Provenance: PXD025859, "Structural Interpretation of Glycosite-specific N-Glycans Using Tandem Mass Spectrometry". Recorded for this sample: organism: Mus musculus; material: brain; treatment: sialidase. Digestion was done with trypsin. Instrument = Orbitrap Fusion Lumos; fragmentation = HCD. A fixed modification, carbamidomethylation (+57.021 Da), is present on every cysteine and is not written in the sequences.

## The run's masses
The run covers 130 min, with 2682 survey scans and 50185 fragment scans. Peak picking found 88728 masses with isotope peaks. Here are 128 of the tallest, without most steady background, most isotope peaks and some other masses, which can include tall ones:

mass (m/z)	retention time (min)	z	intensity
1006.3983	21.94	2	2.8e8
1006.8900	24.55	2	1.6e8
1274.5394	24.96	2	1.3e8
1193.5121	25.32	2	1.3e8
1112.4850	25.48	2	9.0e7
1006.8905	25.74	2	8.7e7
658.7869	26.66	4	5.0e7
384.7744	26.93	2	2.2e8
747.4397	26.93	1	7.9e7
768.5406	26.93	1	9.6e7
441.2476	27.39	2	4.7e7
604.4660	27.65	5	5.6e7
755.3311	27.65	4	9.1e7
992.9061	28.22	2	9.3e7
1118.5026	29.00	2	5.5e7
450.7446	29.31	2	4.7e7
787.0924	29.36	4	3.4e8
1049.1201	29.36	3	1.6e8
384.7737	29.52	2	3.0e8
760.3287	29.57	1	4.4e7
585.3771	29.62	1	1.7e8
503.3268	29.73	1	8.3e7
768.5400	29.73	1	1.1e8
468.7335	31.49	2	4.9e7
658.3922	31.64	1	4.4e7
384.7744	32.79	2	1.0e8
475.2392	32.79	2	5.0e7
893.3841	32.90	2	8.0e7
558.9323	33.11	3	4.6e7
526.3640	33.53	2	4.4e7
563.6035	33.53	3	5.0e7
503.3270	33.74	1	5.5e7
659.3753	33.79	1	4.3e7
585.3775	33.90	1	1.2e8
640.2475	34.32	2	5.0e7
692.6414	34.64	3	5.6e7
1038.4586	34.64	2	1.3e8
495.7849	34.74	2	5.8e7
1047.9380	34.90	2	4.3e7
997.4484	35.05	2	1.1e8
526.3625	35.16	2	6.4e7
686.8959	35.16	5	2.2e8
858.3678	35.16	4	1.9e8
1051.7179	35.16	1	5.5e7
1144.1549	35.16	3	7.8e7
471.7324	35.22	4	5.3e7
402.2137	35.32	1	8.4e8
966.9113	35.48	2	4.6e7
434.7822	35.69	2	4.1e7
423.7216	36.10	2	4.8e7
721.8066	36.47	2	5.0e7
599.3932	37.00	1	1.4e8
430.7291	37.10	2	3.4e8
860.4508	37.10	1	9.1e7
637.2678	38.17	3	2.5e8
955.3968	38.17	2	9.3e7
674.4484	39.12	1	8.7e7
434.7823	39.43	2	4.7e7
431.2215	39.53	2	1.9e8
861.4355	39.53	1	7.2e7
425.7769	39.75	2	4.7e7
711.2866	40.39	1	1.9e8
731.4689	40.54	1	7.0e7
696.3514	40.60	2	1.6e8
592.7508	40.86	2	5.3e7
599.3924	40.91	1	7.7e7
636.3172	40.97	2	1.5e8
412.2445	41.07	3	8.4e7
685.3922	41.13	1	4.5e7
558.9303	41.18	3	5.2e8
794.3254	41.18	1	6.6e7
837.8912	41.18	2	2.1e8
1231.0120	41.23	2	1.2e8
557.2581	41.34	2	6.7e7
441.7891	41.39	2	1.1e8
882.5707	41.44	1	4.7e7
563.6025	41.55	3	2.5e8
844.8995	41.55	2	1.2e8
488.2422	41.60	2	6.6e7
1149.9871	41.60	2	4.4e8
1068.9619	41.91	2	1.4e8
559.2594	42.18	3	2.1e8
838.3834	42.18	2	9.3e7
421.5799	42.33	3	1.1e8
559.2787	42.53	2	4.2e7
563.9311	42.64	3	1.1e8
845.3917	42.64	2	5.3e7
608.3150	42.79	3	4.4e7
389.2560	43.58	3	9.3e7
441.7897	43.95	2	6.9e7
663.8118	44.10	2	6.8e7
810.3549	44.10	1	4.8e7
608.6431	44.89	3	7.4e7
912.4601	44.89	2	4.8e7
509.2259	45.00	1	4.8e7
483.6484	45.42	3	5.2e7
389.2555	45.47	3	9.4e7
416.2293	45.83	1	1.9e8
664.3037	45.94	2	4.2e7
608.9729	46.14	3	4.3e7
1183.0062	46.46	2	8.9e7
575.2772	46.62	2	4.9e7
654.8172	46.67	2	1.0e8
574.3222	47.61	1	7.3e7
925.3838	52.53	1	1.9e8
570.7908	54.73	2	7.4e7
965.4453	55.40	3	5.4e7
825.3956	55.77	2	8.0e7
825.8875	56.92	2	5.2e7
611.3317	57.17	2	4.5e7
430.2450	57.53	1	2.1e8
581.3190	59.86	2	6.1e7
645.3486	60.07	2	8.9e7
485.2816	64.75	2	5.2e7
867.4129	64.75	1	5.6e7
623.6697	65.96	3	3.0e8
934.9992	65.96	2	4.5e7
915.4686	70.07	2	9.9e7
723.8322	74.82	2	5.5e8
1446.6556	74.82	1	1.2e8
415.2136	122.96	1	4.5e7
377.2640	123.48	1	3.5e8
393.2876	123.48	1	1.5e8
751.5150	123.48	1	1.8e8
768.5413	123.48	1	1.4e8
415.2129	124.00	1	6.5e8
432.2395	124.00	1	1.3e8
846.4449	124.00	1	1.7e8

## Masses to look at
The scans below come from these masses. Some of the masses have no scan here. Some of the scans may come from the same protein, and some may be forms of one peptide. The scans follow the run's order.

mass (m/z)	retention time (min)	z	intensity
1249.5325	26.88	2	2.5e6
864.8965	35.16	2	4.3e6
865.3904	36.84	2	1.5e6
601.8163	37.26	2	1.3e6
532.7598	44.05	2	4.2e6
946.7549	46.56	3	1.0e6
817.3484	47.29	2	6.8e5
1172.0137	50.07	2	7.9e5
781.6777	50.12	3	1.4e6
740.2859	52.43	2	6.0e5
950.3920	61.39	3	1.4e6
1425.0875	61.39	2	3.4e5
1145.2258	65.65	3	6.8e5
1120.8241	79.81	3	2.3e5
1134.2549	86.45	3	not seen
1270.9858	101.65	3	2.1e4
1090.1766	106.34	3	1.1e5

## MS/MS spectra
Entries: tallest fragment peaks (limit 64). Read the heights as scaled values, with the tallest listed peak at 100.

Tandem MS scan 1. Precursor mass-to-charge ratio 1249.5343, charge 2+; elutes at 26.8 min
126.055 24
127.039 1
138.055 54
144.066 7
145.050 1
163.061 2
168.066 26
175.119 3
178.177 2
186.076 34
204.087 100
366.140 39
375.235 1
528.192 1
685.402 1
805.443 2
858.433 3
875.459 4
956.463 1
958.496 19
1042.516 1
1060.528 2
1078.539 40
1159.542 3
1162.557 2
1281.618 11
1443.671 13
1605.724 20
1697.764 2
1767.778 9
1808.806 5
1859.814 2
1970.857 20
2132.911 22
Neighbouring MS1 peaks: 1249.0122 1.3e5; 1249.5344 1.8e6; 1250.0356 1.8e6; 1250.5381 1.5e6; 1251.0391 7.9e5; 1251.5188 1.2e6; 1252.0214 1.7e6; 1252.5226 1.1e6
Fragment ions:
y1 175.119
y3 375.235
ox HexNAc fragment 138.055
ox HexNAc fragment 144.066
ox HexNAc-2H2O 168.066
ox HexNAc-H2O 186.076
ox HexNAc 204.087
ox HexHexNAc 366.140
ox Hex2HexNAc 528.192
Y0 875.459
Y1 1078.539
Y2 1281.618
Y3 1443.671
Y4 1605.724
Y5 1767.778
Proposed peptide: GTDNITVR, glycosylated (about 1623 Da of glycan, composition uncertain) - 0.90
From: Limbic system-associated membrane protein (LSAMP, Q13449, Homo sapiens) (or a close relative)

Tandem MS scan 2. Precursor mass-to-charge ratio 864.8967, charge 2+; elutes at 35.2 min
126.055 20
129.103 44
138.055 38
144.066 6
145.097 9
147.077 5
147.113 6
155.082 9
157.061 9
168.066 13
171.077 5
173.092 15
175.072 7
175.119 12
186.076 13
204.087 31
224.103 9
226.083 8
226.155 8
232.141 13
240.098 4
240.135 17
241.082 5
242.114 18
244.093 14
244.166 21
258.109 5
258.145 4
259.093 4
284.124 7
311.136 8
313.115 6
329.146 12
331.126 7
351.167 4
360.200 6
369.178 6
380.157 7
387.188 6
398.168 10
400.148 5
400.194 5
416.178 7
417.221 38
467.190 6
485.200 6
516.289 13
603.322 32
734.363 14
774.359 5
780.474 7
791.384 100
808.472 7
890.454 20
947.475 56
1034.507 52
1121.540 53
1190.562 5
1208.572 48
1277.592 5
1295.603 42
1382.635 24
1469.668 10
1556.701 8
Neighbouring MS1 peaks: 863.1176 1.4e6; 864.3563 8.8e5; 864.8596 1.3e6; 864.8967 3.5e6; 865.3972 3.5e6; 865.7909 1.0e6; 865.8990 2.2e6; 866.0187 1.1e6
Fragment ions:
y1 175.119
y2 232.141
y3 360.200
y4 417.221
y5 516.289
y6 603.322
y7 734.363
y8 791.384
y9 890.454
y10 947.475
y11 1034.507
y12 1121.540
y13 1208.572
y14 1295.603
y15 1382.635
y16 1469.668
y17 1556.701
b2 173.092
y4-NH3 400.194
y8-NH3 774.359
y13-H2O 1190.562
y14-H2O 1277.592
b2-H2O 155.082
b3-H2O 242.114
b4-H2O 329.146
b5-H2O 416.178
a2 145.097
internal SS-CO 147.077
internal SS-H2O 157.061
internal SS 175.072
Proposed peptide: ATSSSSSSSGVGMSVGQGR - 0.99
From: Lamin-B2 (Lmnb2, P21619)

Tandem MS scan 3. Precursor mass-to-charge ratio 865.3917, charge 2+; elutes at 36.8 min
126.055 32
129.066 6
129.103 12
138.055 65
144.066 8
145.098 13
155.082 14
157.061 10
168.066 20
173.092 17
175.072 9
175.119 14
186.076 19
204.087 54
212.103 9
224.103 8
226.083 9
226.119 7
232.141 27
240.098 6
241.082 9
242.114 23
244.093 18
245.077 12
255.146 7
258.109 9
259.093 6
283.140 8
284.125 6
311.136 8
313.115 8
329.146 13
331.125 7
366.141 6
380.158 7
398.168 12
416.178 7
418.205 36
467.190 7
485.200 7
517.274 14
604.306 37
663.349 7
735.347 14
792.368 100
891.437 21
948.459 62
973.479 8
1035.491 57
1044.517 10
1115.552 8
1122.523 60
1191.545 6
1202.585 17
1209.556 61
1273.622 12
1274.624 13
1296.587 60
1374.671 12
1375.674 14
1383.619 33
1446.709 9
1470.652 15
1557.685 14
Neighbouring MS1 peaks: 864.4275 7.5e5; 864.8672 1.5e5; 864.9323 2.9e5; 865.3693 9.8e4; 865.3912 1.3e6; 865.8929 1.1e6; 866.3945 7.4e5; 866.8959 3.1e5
Against scan 2, the neutral mass is about 0.99 Da heavier. Shared peaks include that scan's b2, y1 and y2. Shifted by that mass: scan 2's y4 to 418.205, y5 to 517.274, y6 to 604.306, y7 to 735.347, y8 to 792.368.
Fragment ions:
y1 175.119
y2 232.141
y4 418.205
y5 517.274
y6 604.306
y7 735.347
y8 792.368
y9 891.437
y10 948.459
y11 1035.491
y12 1122.523
y13 1209.556
y14 1296.587
y15 1383.619
y16 1470.652
y17 1557.685
b2 173.092
y13-H2O 1191.545
b2-H2O 155.082
b3-H2O 242.114
b4-H2O 329.146
b5-H2O 416.178
a2 145.098
internal SS-H2O 157.061
internal SS 175.072
internal GQ[+0.9840]G 244.093
Proposed peptide: ATSSSSSSSGVGMSVGQ[+0.9840]GR - 0.98
From: Lamin-B2 (Lmnb2, P21619)

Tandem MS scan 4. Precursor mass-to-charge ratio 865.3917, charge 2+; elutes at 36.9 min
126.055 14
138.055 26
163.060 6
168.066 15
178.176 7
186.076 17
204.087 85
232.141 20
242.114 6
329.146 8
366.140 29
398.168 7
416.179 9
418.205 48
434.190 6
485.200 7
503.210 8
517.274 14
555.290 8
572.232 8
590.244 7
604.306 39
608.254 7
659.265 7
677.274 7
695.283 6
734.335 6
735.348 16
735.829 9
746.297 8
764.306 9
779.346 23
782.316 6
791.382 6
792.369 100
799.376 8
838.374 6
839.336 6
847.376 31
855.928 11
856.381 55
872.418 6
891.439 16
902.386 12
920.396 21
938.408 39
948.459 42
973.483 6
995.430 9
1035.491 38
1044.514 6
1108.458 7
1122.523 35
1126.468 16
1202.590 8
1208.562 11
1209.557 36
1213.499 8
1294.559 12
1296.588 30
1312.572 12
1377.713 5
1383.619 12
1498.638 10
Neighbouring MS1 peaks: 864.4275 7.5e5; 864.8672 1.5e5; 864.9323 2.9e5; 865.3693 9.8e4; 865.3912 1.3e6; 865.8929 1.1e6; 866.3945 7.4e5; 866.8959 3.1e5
The same precursor as scan 3 and at about the same time. The peaks in common include scan 3's y8, y9, y10, y11, y12, y13, y14 and y15.
Fragment ions:
y2 232.141
y4 418.205
y5 517.274
y6 604.306
y7 735.348
y8 792.369
y9 891.439
y10 948.459
y11 1035.491
y12 1122.523
y13 1209.557
y14 1296.588
y15 1383.619
y16 2+ 735.829
y17 2+ 779.346
b5 434.190
b7 608.254
b8 695.283
b9 782.316
b10 839.336
b11 938.408
b12 995.430
b13 1126.468
b14 1213.499
b15 1312.572
b17 1498.638
b3-H2O 242.114
b4-H2O 329.146
b5-H2O 416.179
b6-H2O 503.210
b7-H2O 590.244
b8-H2O 677.274
b9-H2O 764.306
b11-H2O 920.396
b13-H2O 1108.458
b15-H2O 1294.559
parent-H2O 2+ 856.381
Proposed peptide: ATSSSSSSSGVGMSVGQ[+0.9840]GR - 0.98
From: Lamin-B2 (Lmnb2, P21619)

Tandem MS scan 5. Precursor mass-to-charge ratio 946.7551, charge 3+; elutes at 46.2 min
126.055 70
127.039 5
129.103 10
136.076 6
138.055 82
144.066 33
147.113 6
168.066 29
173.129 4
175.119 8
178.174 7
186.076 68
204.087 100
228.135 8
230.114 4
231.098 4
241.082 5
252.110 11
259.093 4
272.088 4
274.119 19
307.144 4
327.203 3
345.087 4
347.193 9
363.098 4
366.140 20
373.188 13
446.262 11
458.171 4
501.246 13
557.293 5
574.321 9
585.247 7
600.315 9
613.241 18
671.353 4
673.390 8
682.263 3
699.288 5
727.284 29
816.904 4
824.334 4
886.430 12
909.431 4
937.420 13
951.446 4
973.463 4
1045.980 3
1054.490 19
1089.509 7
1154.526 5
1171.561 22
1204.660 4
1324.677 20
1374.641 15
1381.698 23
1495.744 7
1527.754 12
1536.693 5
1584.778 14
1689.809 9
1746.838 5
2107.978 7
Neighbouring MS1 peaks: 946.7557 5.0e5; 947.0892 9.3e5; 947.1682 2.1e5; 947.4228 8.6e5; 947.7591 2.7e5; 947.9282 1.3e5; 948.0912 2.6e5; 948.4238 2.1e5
Fragment ions:
y1 175.119
y8 886.430
y9 973.463
y11 1171.561
y13 1381.698
y14 1495.744
y15 2+ 816.904
b3 363.098
b5 613.241
b6 727.284
b7 824.334
b8 937.420
y11-NH3 1154.526
b3-H2O 345.087
b4-H2O 458.171
a5 585.247
a6 699.288
a8 909.431
ox HexNAc fragment 138.055
ox HexNAc fragment 144.066
ox HexNAc-2H2O 168.066
ox HexNAc-H2O 186.076
ox HexNAc 204.087
ox HexHexNAc 366.140
Y0 2+ 1054.490
Y0 2107.978
internal ET 231.098
internal HN 252.110
Proposed peptide: DCSIHNPLPTSPPTGETER and O-linked sugar of composition HexNAc2Hex2 (+730.264 Da), position not fixed by the fragments - 0.90
From: Disintegrin and metalloproteinase domain-containing protein 11 (Adam11, Q9R1V4)

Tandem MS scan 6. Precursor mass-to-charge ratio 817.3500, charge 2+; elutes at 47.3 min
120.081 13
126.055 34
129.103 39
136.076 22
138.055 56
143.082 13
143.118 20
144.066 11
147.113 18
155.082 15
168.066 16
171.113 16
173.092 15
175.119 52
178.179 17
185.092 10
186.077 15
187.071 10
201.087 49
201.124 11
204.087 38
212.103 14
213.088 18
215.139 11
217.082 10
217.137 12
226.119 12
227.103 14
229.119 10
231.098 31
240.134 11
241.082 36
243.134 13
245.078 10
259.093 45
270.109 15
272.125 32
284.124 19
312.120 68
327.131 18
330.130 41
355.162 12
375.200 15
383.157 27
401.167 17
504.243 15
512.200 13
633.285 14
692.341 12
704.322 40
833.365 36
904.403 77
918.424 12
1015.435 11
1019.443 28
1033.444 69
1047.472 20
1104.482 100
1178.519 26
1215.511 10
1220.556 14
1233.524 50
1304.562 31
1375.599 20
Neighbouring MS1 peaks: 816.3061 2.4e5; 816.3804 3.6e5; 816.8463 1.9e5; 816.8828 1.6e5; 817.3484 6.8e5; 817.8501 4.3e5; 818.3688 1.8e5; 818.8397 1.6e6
Fragment ions:
y1 175.119
y3 375.200
y4 504.243
y5 633.285
y6 704.322
y7 833.365
y8 904.403
y9 1033.444
y10 1104.482
y11 1233.524
y12 1304.562
y13 1375.599
b2 259.093
b3 330.130
b4 401.167
y9-H2O 1015.435
y11-H2O 1215.511
b2-H2O 241.082
b3-H2O 312.120
b4-H2O 383.157
b5-H2O 512.200
a2 231.098
internal AA 143.082
internal EA-CO 173.092
internal EA 201.087
internal EAA 272.125
Proposed peptide: EEAAEAEAEAEEAER - 0.99
From: Neurosecretory protein VGF (Vgf, Q0VGU4)

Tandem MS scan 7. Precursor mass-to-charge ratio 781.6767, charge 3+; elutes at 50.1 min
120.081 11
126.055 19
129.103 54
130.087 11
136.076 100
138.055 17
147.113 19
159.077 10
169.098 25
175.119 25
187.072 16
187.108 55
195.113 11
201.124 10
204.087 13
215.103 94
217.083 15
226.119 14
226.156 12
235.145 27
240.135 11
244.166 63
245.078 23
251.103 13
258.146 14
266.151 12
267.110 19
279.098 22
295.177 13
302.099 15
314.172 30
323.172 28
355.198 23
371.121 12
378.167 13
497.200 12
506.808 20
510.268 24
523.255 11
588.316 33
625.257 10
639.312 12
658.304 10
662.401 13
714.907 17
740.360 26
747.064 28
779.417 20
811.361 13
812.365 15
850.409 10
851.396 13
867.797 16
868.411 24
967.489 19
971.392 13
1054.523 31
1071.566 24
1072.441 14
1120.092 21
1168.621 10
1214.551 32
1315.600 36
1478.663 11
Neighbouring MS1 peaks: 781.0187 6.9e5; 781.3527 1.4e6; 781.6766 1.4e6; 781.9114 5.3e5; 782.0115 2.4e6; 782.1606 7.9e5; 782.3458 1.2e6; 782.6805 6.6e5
Fragment ions:
y1 147.113
y2 244.166
y3 2+ 187.108
y4 510.268
y5 639.312
y6 740.360
y7 868.411
y8 967.489
y9 1054.523
y10 1214.551
y11 1315.600
y11 2+ 658.304
y12 1478.663
b2 215.103
b3 314.172
y1-H2O 129.103
y1-NH3 130.087
y2-H2O 226.156
y3-H2O 355.198
y7-H2O 850.409
y7-NH3 851.396
internal EG-CO 159.077
internal EG 187.072
internal DE-CO 217.083
internal DE 245.078
internal SY 251.103
internal Q[+0.9840]H 267.110
internal YD 279.098
internal DEG 302.099
internal DVY 378.167
internal TQ[+0.9840]HE 497.200
Imm-Y 136.076
Proposed peptide: VDVYDEGSYTCSVQTQ[+0.9840]HEPK - 0.99
From: Limbic system-associated membrane protein (LSAMP, Q13449, Homo sapiens)

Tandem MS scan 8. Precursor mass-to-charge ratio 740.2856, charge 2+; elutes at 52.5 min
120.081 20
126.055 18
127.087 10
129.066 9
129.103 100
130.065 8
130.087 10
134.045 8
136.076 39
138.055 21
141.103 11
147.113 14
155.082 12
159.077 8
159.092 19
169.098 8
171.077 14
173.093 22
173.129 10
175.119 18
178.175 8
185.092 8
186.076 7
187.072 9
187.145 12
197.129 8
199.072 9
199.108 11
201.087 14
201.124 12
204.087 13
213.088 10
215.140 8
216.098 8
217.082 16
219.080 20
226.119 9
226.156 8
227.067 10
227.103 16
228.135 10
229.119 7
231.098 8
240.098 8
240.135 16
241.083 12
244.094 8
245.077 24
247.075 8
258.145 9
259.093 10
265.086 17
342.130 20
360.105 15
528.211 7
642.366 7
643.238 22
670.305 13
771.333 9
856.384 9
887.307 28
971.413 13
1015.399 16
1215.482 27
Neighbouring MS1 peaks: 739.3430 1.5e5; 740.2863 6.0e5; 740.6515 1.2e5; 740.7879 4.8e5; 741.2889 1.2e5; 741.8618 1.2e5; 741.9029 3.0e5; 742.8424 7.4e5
Fragment ions: no ion series assigned
Proposed peptide: unidentified

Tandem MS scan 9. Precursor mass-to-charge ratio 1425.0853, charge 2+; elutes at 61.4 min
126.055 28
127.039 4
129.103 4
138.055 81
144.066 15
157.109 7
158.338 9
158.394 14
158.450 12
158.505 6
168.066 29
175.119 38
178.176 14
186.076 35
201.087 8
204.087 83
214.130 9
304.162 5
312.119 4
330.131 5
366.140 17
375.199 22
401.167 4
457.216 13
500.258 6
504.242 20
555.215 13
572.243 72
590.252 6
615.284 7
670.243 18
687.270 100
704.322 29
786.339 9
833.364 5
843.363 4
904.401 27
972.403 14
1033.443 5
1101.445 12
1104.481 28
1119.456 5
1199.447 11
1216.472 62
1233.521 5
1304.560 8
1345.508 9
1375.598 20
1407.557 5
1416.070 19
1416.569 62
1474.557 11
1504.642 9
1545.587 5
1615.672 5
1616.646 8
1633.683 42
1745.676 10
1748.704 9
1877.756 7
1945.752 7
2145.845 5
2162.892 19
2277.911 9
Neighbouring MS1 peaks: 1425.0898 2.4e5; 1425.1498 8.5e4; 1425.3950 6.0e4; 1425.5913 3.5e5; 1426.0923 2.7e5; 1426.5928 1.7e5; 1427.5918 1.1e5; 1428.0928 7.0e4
Relative to scan 6, this peptide measures about 1215.47 Da heavier. Recurring here: that scan's y6, y7, y8, y9, y10, y11, y12 and y13. Moved by the same mass: scan 6's b2 to 1474.557 (b14 here), b3 to 1545.587 (b15 here), b4 to 1616.646 (b16 here).
Fragment ions:
y1 175.119
y2 304.162
y3 375.199
y4 504.242
y6 704.322
y7 833.364
y8 904.401
y9 1033.443
y10 1104.481
y11 1233.521
y12 1304.560
y13 1375.598
y14 1504.642
y15 1633.683
y16 1748.704
y17 1877.756
y20 2162.892
y21 2277.911
b2 214.130
b5 457.216
b6 572.243
b7 687.270
b8 786.339
b9 843.363
b10 972.403
b11 1101.445
b12 1216.472
b13 1345.508
b14 1474.557
b15 1545.587
b16 1616.646
b17 1745.676
b19 1945.752
b21 2145.845
y1-H2O 157.109
y15-H2O 1615.672
b6-NH3 555.215
b7-NH3 670.243
b12-NH3 1199.447
parent-H2O 2+ 1416.070
parent-NH3 2+ 1416.569
internal EA 201.087
internal DDV 330.131
internal DVGE 401.167
Proposed peptide: RGGGEDDVGEEDEEAAEAEAEAEEAER - 0.99
From: Neurosecretory protein VGF (Vgf, Q0VGU4)

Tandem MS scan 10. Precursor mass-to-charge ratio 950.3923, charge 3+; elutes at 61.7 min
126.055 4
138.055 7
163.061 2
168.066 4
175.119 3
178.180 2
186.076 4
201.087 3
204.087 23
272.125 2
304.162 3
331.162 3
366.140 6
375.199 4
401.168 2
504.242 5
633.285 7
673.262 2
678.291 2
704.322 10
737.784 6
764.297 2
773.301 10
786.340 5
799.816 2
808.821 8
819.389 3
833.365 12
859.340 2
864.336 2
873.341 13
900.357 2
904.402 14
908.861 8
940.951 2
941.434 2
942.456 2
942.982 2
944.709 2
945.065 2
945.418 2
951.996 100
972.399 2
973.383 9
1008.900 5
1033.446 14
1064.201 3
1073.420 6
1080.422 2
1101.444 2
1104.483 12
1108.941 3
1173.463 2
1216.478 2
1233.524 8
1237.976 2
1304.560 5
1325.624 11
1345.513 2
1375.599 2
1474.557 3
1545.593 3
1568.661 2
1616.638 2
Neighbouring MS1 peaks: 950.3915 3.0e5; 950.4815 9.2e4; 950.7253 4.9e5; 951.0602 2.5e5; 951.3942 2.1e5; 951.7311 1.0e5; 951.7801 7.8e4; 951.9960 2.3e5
The same neutral mass as scan 9, in a different charge state and at about the same time. Shared peaks include that scan's y6, y7, y8, y9, y10, y11, y12 and y13.
Fragment ions:
y1 175.119
y2 304.162
y3 375.199
y4 504.242
y5 633.285
y6 704.322
y7 833.365
y8 904.402
y9 1033.446
y10 1104.483
y11 1233.524
y12 1304.560
y13 1375.599
b8 786.340
b10 972.399
b11 1101.444
b12 1216.478
b13 1345.513
b13 2+ 673.262
b14 1474.557
b14 2+ 737.784
b15 1545.593
b15 2+ 773.301
b16 1616.638
b16 2+ 808.821
b17 2+ 873.341
b18 2+ 908.861
b19 2+ 973.383
b20 2+ 1008.900
b21 2+ 1073.420
b22 2+ 1108.941
b23 2+ 1173.463
b24 2+ 1237.976
b15-H2O 2+ 764.297
b16-H2O 2+ 799.816
b17-H2O 2+ 864.336
parent-NH3 3+ 944.709
internal EA 201.087
internal DVG 272.125
internal DVGE 401.168
Proposed peptide: RGGGEDDVGEEDEEAAEAEAEAEEAER - 0.99
From: Neurosecretory protein VGF (Vgf, Q0VGU4)

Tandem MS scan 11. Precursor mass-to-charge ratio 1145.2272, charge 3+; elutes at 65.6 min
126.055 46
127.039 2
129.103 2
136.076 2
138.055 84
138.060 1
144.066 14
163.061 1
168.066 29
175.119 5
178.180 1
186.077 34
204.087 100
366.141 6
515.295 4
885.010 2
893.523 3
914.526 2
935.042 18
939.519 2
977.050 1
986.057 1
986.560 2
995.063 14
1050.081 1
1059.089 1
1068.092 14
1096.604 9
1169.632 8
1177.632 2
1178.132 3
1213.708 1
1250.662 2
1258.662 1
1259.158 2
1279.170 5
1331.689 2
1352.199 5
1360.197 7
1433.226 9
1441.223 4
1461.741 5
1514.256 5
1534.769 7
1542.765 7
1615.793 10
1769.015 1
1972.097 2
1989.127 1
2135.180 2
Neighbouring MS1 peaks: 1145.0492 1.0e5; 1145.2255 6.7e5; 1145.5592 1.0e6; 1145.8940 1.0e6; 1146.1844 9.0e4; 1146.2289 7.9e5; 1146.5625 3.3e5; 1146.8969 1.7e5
Fragment ions: no ion series assigned
Proposed peptide: unidentified

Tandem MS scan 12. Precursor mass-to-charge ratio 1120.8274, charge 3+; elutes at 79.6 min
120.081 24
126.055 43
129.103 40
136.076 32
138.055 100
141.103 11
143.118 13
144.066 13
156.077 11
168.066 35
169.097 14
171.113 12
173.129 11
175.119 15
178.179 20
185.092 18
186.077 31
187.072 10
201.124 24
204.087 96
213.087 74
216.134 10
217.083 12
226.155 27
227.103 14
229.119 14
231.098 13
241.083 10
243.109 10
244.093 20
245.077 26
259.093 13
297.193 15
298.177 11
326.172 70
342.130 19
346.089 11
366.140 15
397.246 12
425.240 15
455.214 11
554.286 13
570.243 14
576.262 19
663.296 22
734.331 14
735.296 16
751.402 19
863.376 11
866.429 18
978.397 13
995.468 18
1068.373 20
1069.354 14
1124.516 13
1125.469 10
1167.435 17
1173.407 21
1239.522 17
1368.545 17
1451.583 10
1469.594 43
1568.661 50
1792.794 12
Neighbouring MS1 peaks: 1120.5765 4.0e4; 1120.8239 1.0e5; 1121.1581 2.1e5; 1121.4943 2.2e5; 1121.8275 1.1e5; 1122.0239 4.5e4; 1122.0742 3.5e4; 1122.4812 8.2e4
Fragment ions:
y5 576.262
y6 663.296
y7 734.331
y8 863.376
y9 978.397
y10 1125.469
y12 1368.545
y16 1792.794
b2 169.097
b3 297.193
b7 751.402
b8 866.429
b9 995.468
b10 1124.516
b11 1239.522
b13 1469.594
b13 2+ 735.296
b14 1568.661
y2-H2O 187.072
b13-H2O 1451.583
a2 141.103
internal PDL 326.172
internal PED 342.130
internal DDD 346.089
internal VPDL 425.240
internal PEDI 455.214
internal PDLVE 554.286
internal PEDID 570.243
Imm-F 120.081
Proposed peptide: APKPEDIDEEDDDVPDLVENFDEASKNEAN[+0.9840] - 0.55 or APKPEDIDEEDDDVPDLVENFDEASKN[+0.9840]EAN - 0.40
Same sequence; the site is what is uncertain.
From: Transcription factor BTF3 homolog 4 (Btf3l4, Q9CQH7)

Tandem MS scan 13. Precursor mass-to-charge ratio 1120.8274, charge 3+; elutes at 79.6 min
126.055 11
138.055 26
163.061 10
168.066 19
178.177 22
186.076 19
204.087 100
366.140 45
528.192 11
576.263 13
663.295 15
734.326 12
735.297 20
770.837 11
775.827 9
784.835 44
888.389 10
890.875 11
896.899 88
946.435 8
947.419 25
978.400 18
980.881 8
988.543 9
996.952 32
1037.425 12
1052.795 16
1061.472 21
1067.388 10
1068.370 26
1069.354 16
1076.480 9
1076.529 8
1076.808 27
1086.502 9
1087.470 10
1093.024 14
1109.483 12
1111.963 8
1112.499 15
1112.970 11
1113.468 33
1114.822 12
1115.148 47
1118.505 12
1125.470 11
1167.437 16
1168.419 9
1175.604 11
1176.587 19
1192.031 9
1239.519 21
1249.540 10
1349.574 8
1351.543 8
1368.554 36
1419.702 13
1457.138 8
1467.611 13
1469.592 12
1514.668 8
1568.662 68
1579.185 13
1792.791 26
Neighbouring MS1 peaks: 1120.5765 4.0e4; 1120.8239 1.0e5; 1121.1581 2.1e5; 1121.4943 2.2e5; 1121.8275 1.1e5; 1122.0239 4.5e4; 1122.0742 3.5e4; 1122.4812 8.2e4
Fragment ions:
y5 576.263
y6 663.295
y7 734.326
y9 978.400
y10 1125.470
y12 1368.554
y13 1467.611
y16 1792.791
y16 2+ 896.899
y17 2+ 946.435
b13 1469.592
b13 2+ 735.297
b14 1568.662
b14 2+ 784.835
b16 2+ 890.875
b17 2+ 947.419
b18 2+ 996.952
b19 2+ 1061.472
b20 2+ 1118.505
b21 2+ 1192.031
b22 2+ 1249.540
b24 2+ 1349.574
b26 2+ 1457.138
b27 2+ 1514.668
b28 2+ 1579.185
y12-NH3 1351.543
y16-NH3 2+ 888.389
b14-H2O 2+ 775.827
b20-H2O 2+ 1109.483
parent-H2O 3+ 1114.822
parent-NH3 3+ 1115.148
Proposed peptide: APKPEDIDEEDDDVPDLVENFDEASKN[+0.9840]EAN - 0.90 or APKPEDIDEEDDDVPDLVENFDEASKNEAN[+0.9840] - 0.05
Same sequence; the site is what is uncertain.
From: Transcription factor BTF3 homolog 4 (Btf3l4, Q9CQH7)

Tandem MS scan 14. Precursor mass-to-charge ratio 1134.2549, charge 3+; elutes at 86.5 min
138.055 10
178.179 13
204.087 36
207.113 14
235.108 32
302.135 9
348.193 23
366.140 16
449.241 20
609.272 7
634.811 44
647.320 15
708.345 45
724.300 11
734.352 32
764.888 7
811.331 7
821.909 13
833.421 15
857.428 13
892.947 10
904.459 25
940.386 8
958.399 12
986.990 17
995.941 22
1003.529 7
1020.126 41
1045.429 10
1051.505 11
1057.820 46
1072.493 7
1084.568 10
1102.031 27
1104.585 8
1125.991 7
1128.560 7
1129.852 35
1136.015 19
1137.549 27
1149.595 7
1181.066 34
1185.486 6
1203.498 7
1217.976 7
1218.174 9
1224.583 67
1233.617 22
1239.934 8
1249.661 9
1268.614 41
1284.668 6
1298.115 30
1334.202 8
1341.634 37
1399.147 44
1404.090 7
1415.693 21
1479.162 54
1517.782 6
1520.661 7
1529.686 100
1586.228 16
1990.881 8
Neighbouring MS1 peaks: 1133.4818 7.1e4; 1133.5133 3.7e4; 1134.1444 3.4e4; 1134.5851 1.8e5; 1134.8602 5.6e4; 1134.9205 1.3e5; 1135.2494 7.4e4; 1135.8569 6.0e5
Fragment ions:
y5 647.320
y6 734.352
y7 833.421
y8 904.459
y9 1003.529
y10 1104.585
y11 1233.617
y14 1517.782
b21 2+ 1084.568
b25 2+ 1284.668
b26 2+ 1334.202
Proposed peptide: LKPPFPADVGVFGCPTTVANVETVAVSPTICR[+0.9840] - 0.40
From: NADH dehydrogenase [ubiquinone] flavoprotein 1, mitochondrial (Ndufv1, Q91YT0), if the peptide is right

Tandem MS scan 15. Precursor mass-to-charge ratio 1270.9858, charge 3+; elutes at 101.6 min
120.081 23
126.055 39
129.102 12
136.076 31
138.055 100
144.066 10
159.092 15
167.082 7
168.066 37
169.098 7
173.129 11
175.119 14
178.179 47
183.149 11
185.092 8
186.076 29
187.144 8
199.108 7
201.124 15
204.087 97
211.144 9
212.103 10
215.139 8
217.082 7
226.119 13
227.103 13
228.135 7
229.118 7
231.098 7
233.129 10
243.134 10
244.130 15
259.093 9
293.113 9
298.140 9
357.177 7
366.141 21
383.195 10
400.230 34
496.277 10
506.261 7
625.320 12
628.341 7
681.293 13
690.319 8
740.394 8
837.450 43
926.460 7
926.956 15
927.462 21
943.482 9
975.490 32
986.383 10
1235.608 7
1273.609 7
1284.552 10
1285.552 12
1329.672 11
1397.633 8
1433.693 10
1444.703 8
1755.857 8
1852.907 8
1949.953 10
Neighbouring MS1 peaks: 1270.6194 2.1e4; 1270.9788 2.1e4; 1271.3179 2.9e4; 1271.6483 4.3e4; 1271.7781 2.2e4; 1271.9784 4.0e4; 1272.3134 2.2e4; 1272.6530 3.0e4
Fragment ions: no ion series assigned
Proposed peptide: no reliable match

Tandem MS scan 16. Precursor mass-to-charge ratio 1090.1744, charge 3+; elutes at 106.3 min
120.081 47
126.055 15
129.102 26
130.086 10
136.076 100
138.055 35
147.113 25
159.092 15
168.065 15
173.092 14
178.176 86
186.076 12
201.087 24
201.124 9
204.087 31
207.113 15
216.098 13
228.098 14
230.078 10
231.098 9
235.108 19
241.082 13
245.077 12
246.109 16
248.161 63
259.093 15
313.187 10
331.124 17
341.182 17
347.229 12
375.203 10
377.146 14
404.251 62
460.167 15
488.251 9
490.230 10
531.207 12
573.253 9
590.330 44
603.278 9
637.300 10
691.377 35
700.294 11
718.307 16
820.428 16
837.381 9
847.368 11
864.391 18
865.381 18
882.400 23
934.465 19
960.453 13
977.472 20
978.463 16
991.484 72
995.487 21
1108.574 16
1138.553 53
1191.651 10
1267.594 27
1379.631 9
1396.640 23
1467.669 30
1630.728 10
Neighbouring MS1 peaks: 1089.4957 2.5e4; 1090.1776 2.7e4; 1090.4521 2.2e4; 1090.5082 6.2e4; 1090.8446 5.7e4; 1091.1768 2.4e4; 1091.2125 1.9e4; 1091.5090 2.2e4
Fragment ions:
y1 147.113
y2 248.161
y3 347.229
y4 404.251
y5 590.330
y6 691.377
y7 820.428
y8 934.465
y9 991.484
y10 1138.553
y11 1267.594
y12 1396.640
y13 1467.669
y14 1630.728
b3 246.109
b8 882.400
b9 995.487
b10 1108.574
y1-H2O 129.102
y1-NH3 130.086
b3-H2O 228.098
b4-H2O 341.182
b5-H2O 488.251
b6-H2O 603.278
b7-NH3 718.307
b8-H2O 864.391
b8-NH3 865.381
b9-H2O 977.472
b9-NH3 978.463
internal EA-CO 173.092
internal EA 201.087
internal VT 201.124
internal AY-CO 207.113
internal TN 216.098
internal DN 230.078
internal ET 231.098
internal AY 235.108
internal EE-H2O 241.082
internal DE 245.077
internal EE 259.093
internal TND 331.124
internal NFL 375.203
internal FDN 377.146
internal TNDE 460.167
internal IFDN 490.230
Imm-F 120.081
Imm-Y 136.076
Imm-W 159.092
Proposed peptide: SGTIFDNFLITNDEAYAEEFGNETWGVTK - 0.99
From: Calreticulin (Calr, P14211)

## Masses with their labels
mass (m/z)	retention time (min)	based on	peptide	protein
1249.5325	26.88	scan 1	GTDNITVR, glycosylated (about 1623 Da of glycan, composition uncertain)	LSAMP (or a close relative)
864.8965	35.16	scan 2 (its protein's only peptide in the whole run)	ATSSSSSSSGVGMSVGQGR	Lmnb2 (rests on one peptide)
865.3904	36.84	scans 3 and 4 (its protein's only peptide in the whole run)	ATSSSSSSSGVGMSVGQ[+0.9840]GR	Lmnb2 (rests on one peptide)
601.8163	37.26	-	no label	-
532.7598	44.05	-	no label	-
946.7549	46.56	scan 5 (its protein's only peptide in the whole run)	DCSIHNPLPTSPPTGETER with O-linked sugar of composition HexNAc2Hex2 (+730.264 Da); the site is not settled	Adam11 (rests on one peptide)
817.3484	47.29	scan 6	EEAAEAEAEAEEAER	Vgf
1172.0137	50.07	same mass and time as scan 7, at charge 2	VDVYDEGSYTCSVQTQ[+0.9840]HEPK	LSAMP
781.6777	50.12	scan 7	VDVYDEGSYTCSVQTQ[+0.9840]HEPK	LSAMP
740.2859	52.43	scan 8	no label	-
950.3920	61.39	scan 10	RGGGEDDVGEEDEEAAEAEAEAEEAER	Vgf
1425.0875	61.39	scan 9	RGGGEDDVGEEDEEAAEAEAEAEEAER	Vgf
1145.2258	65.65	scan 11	no label	-
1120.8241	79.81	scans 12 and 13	APKPEDIDEEDDDVPDLVENFDEASKN[+0.9840]EAN (site uncertain)	Btf3l4
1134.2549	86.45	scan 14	LKPPFPADVGVFGCPTTVANVETVAVSPTICR[+0.9840] (only a guess)	Ndufv1, if the peptide is right
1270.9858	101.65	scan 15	no label	-
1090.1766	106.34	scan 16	SGTIFDNFLITNDEAYAEEFGNETWGVTK	Calr

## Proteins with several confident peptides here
- Scans 1 and 7: 2 peptides of Limbic system-associated membrane protein (LSAMP, Q13449, Homo sapiens). These scans cover residues 37-44 and 101-120 of its 338 residues. 1 of the peptides could also come from a close relative.
- Scans 6, 9 and 10: 2 peptides of Neurosecretory protein VGF (Vgf, Q0VGU4). These scans cover residues 374-400 of its 617 residues.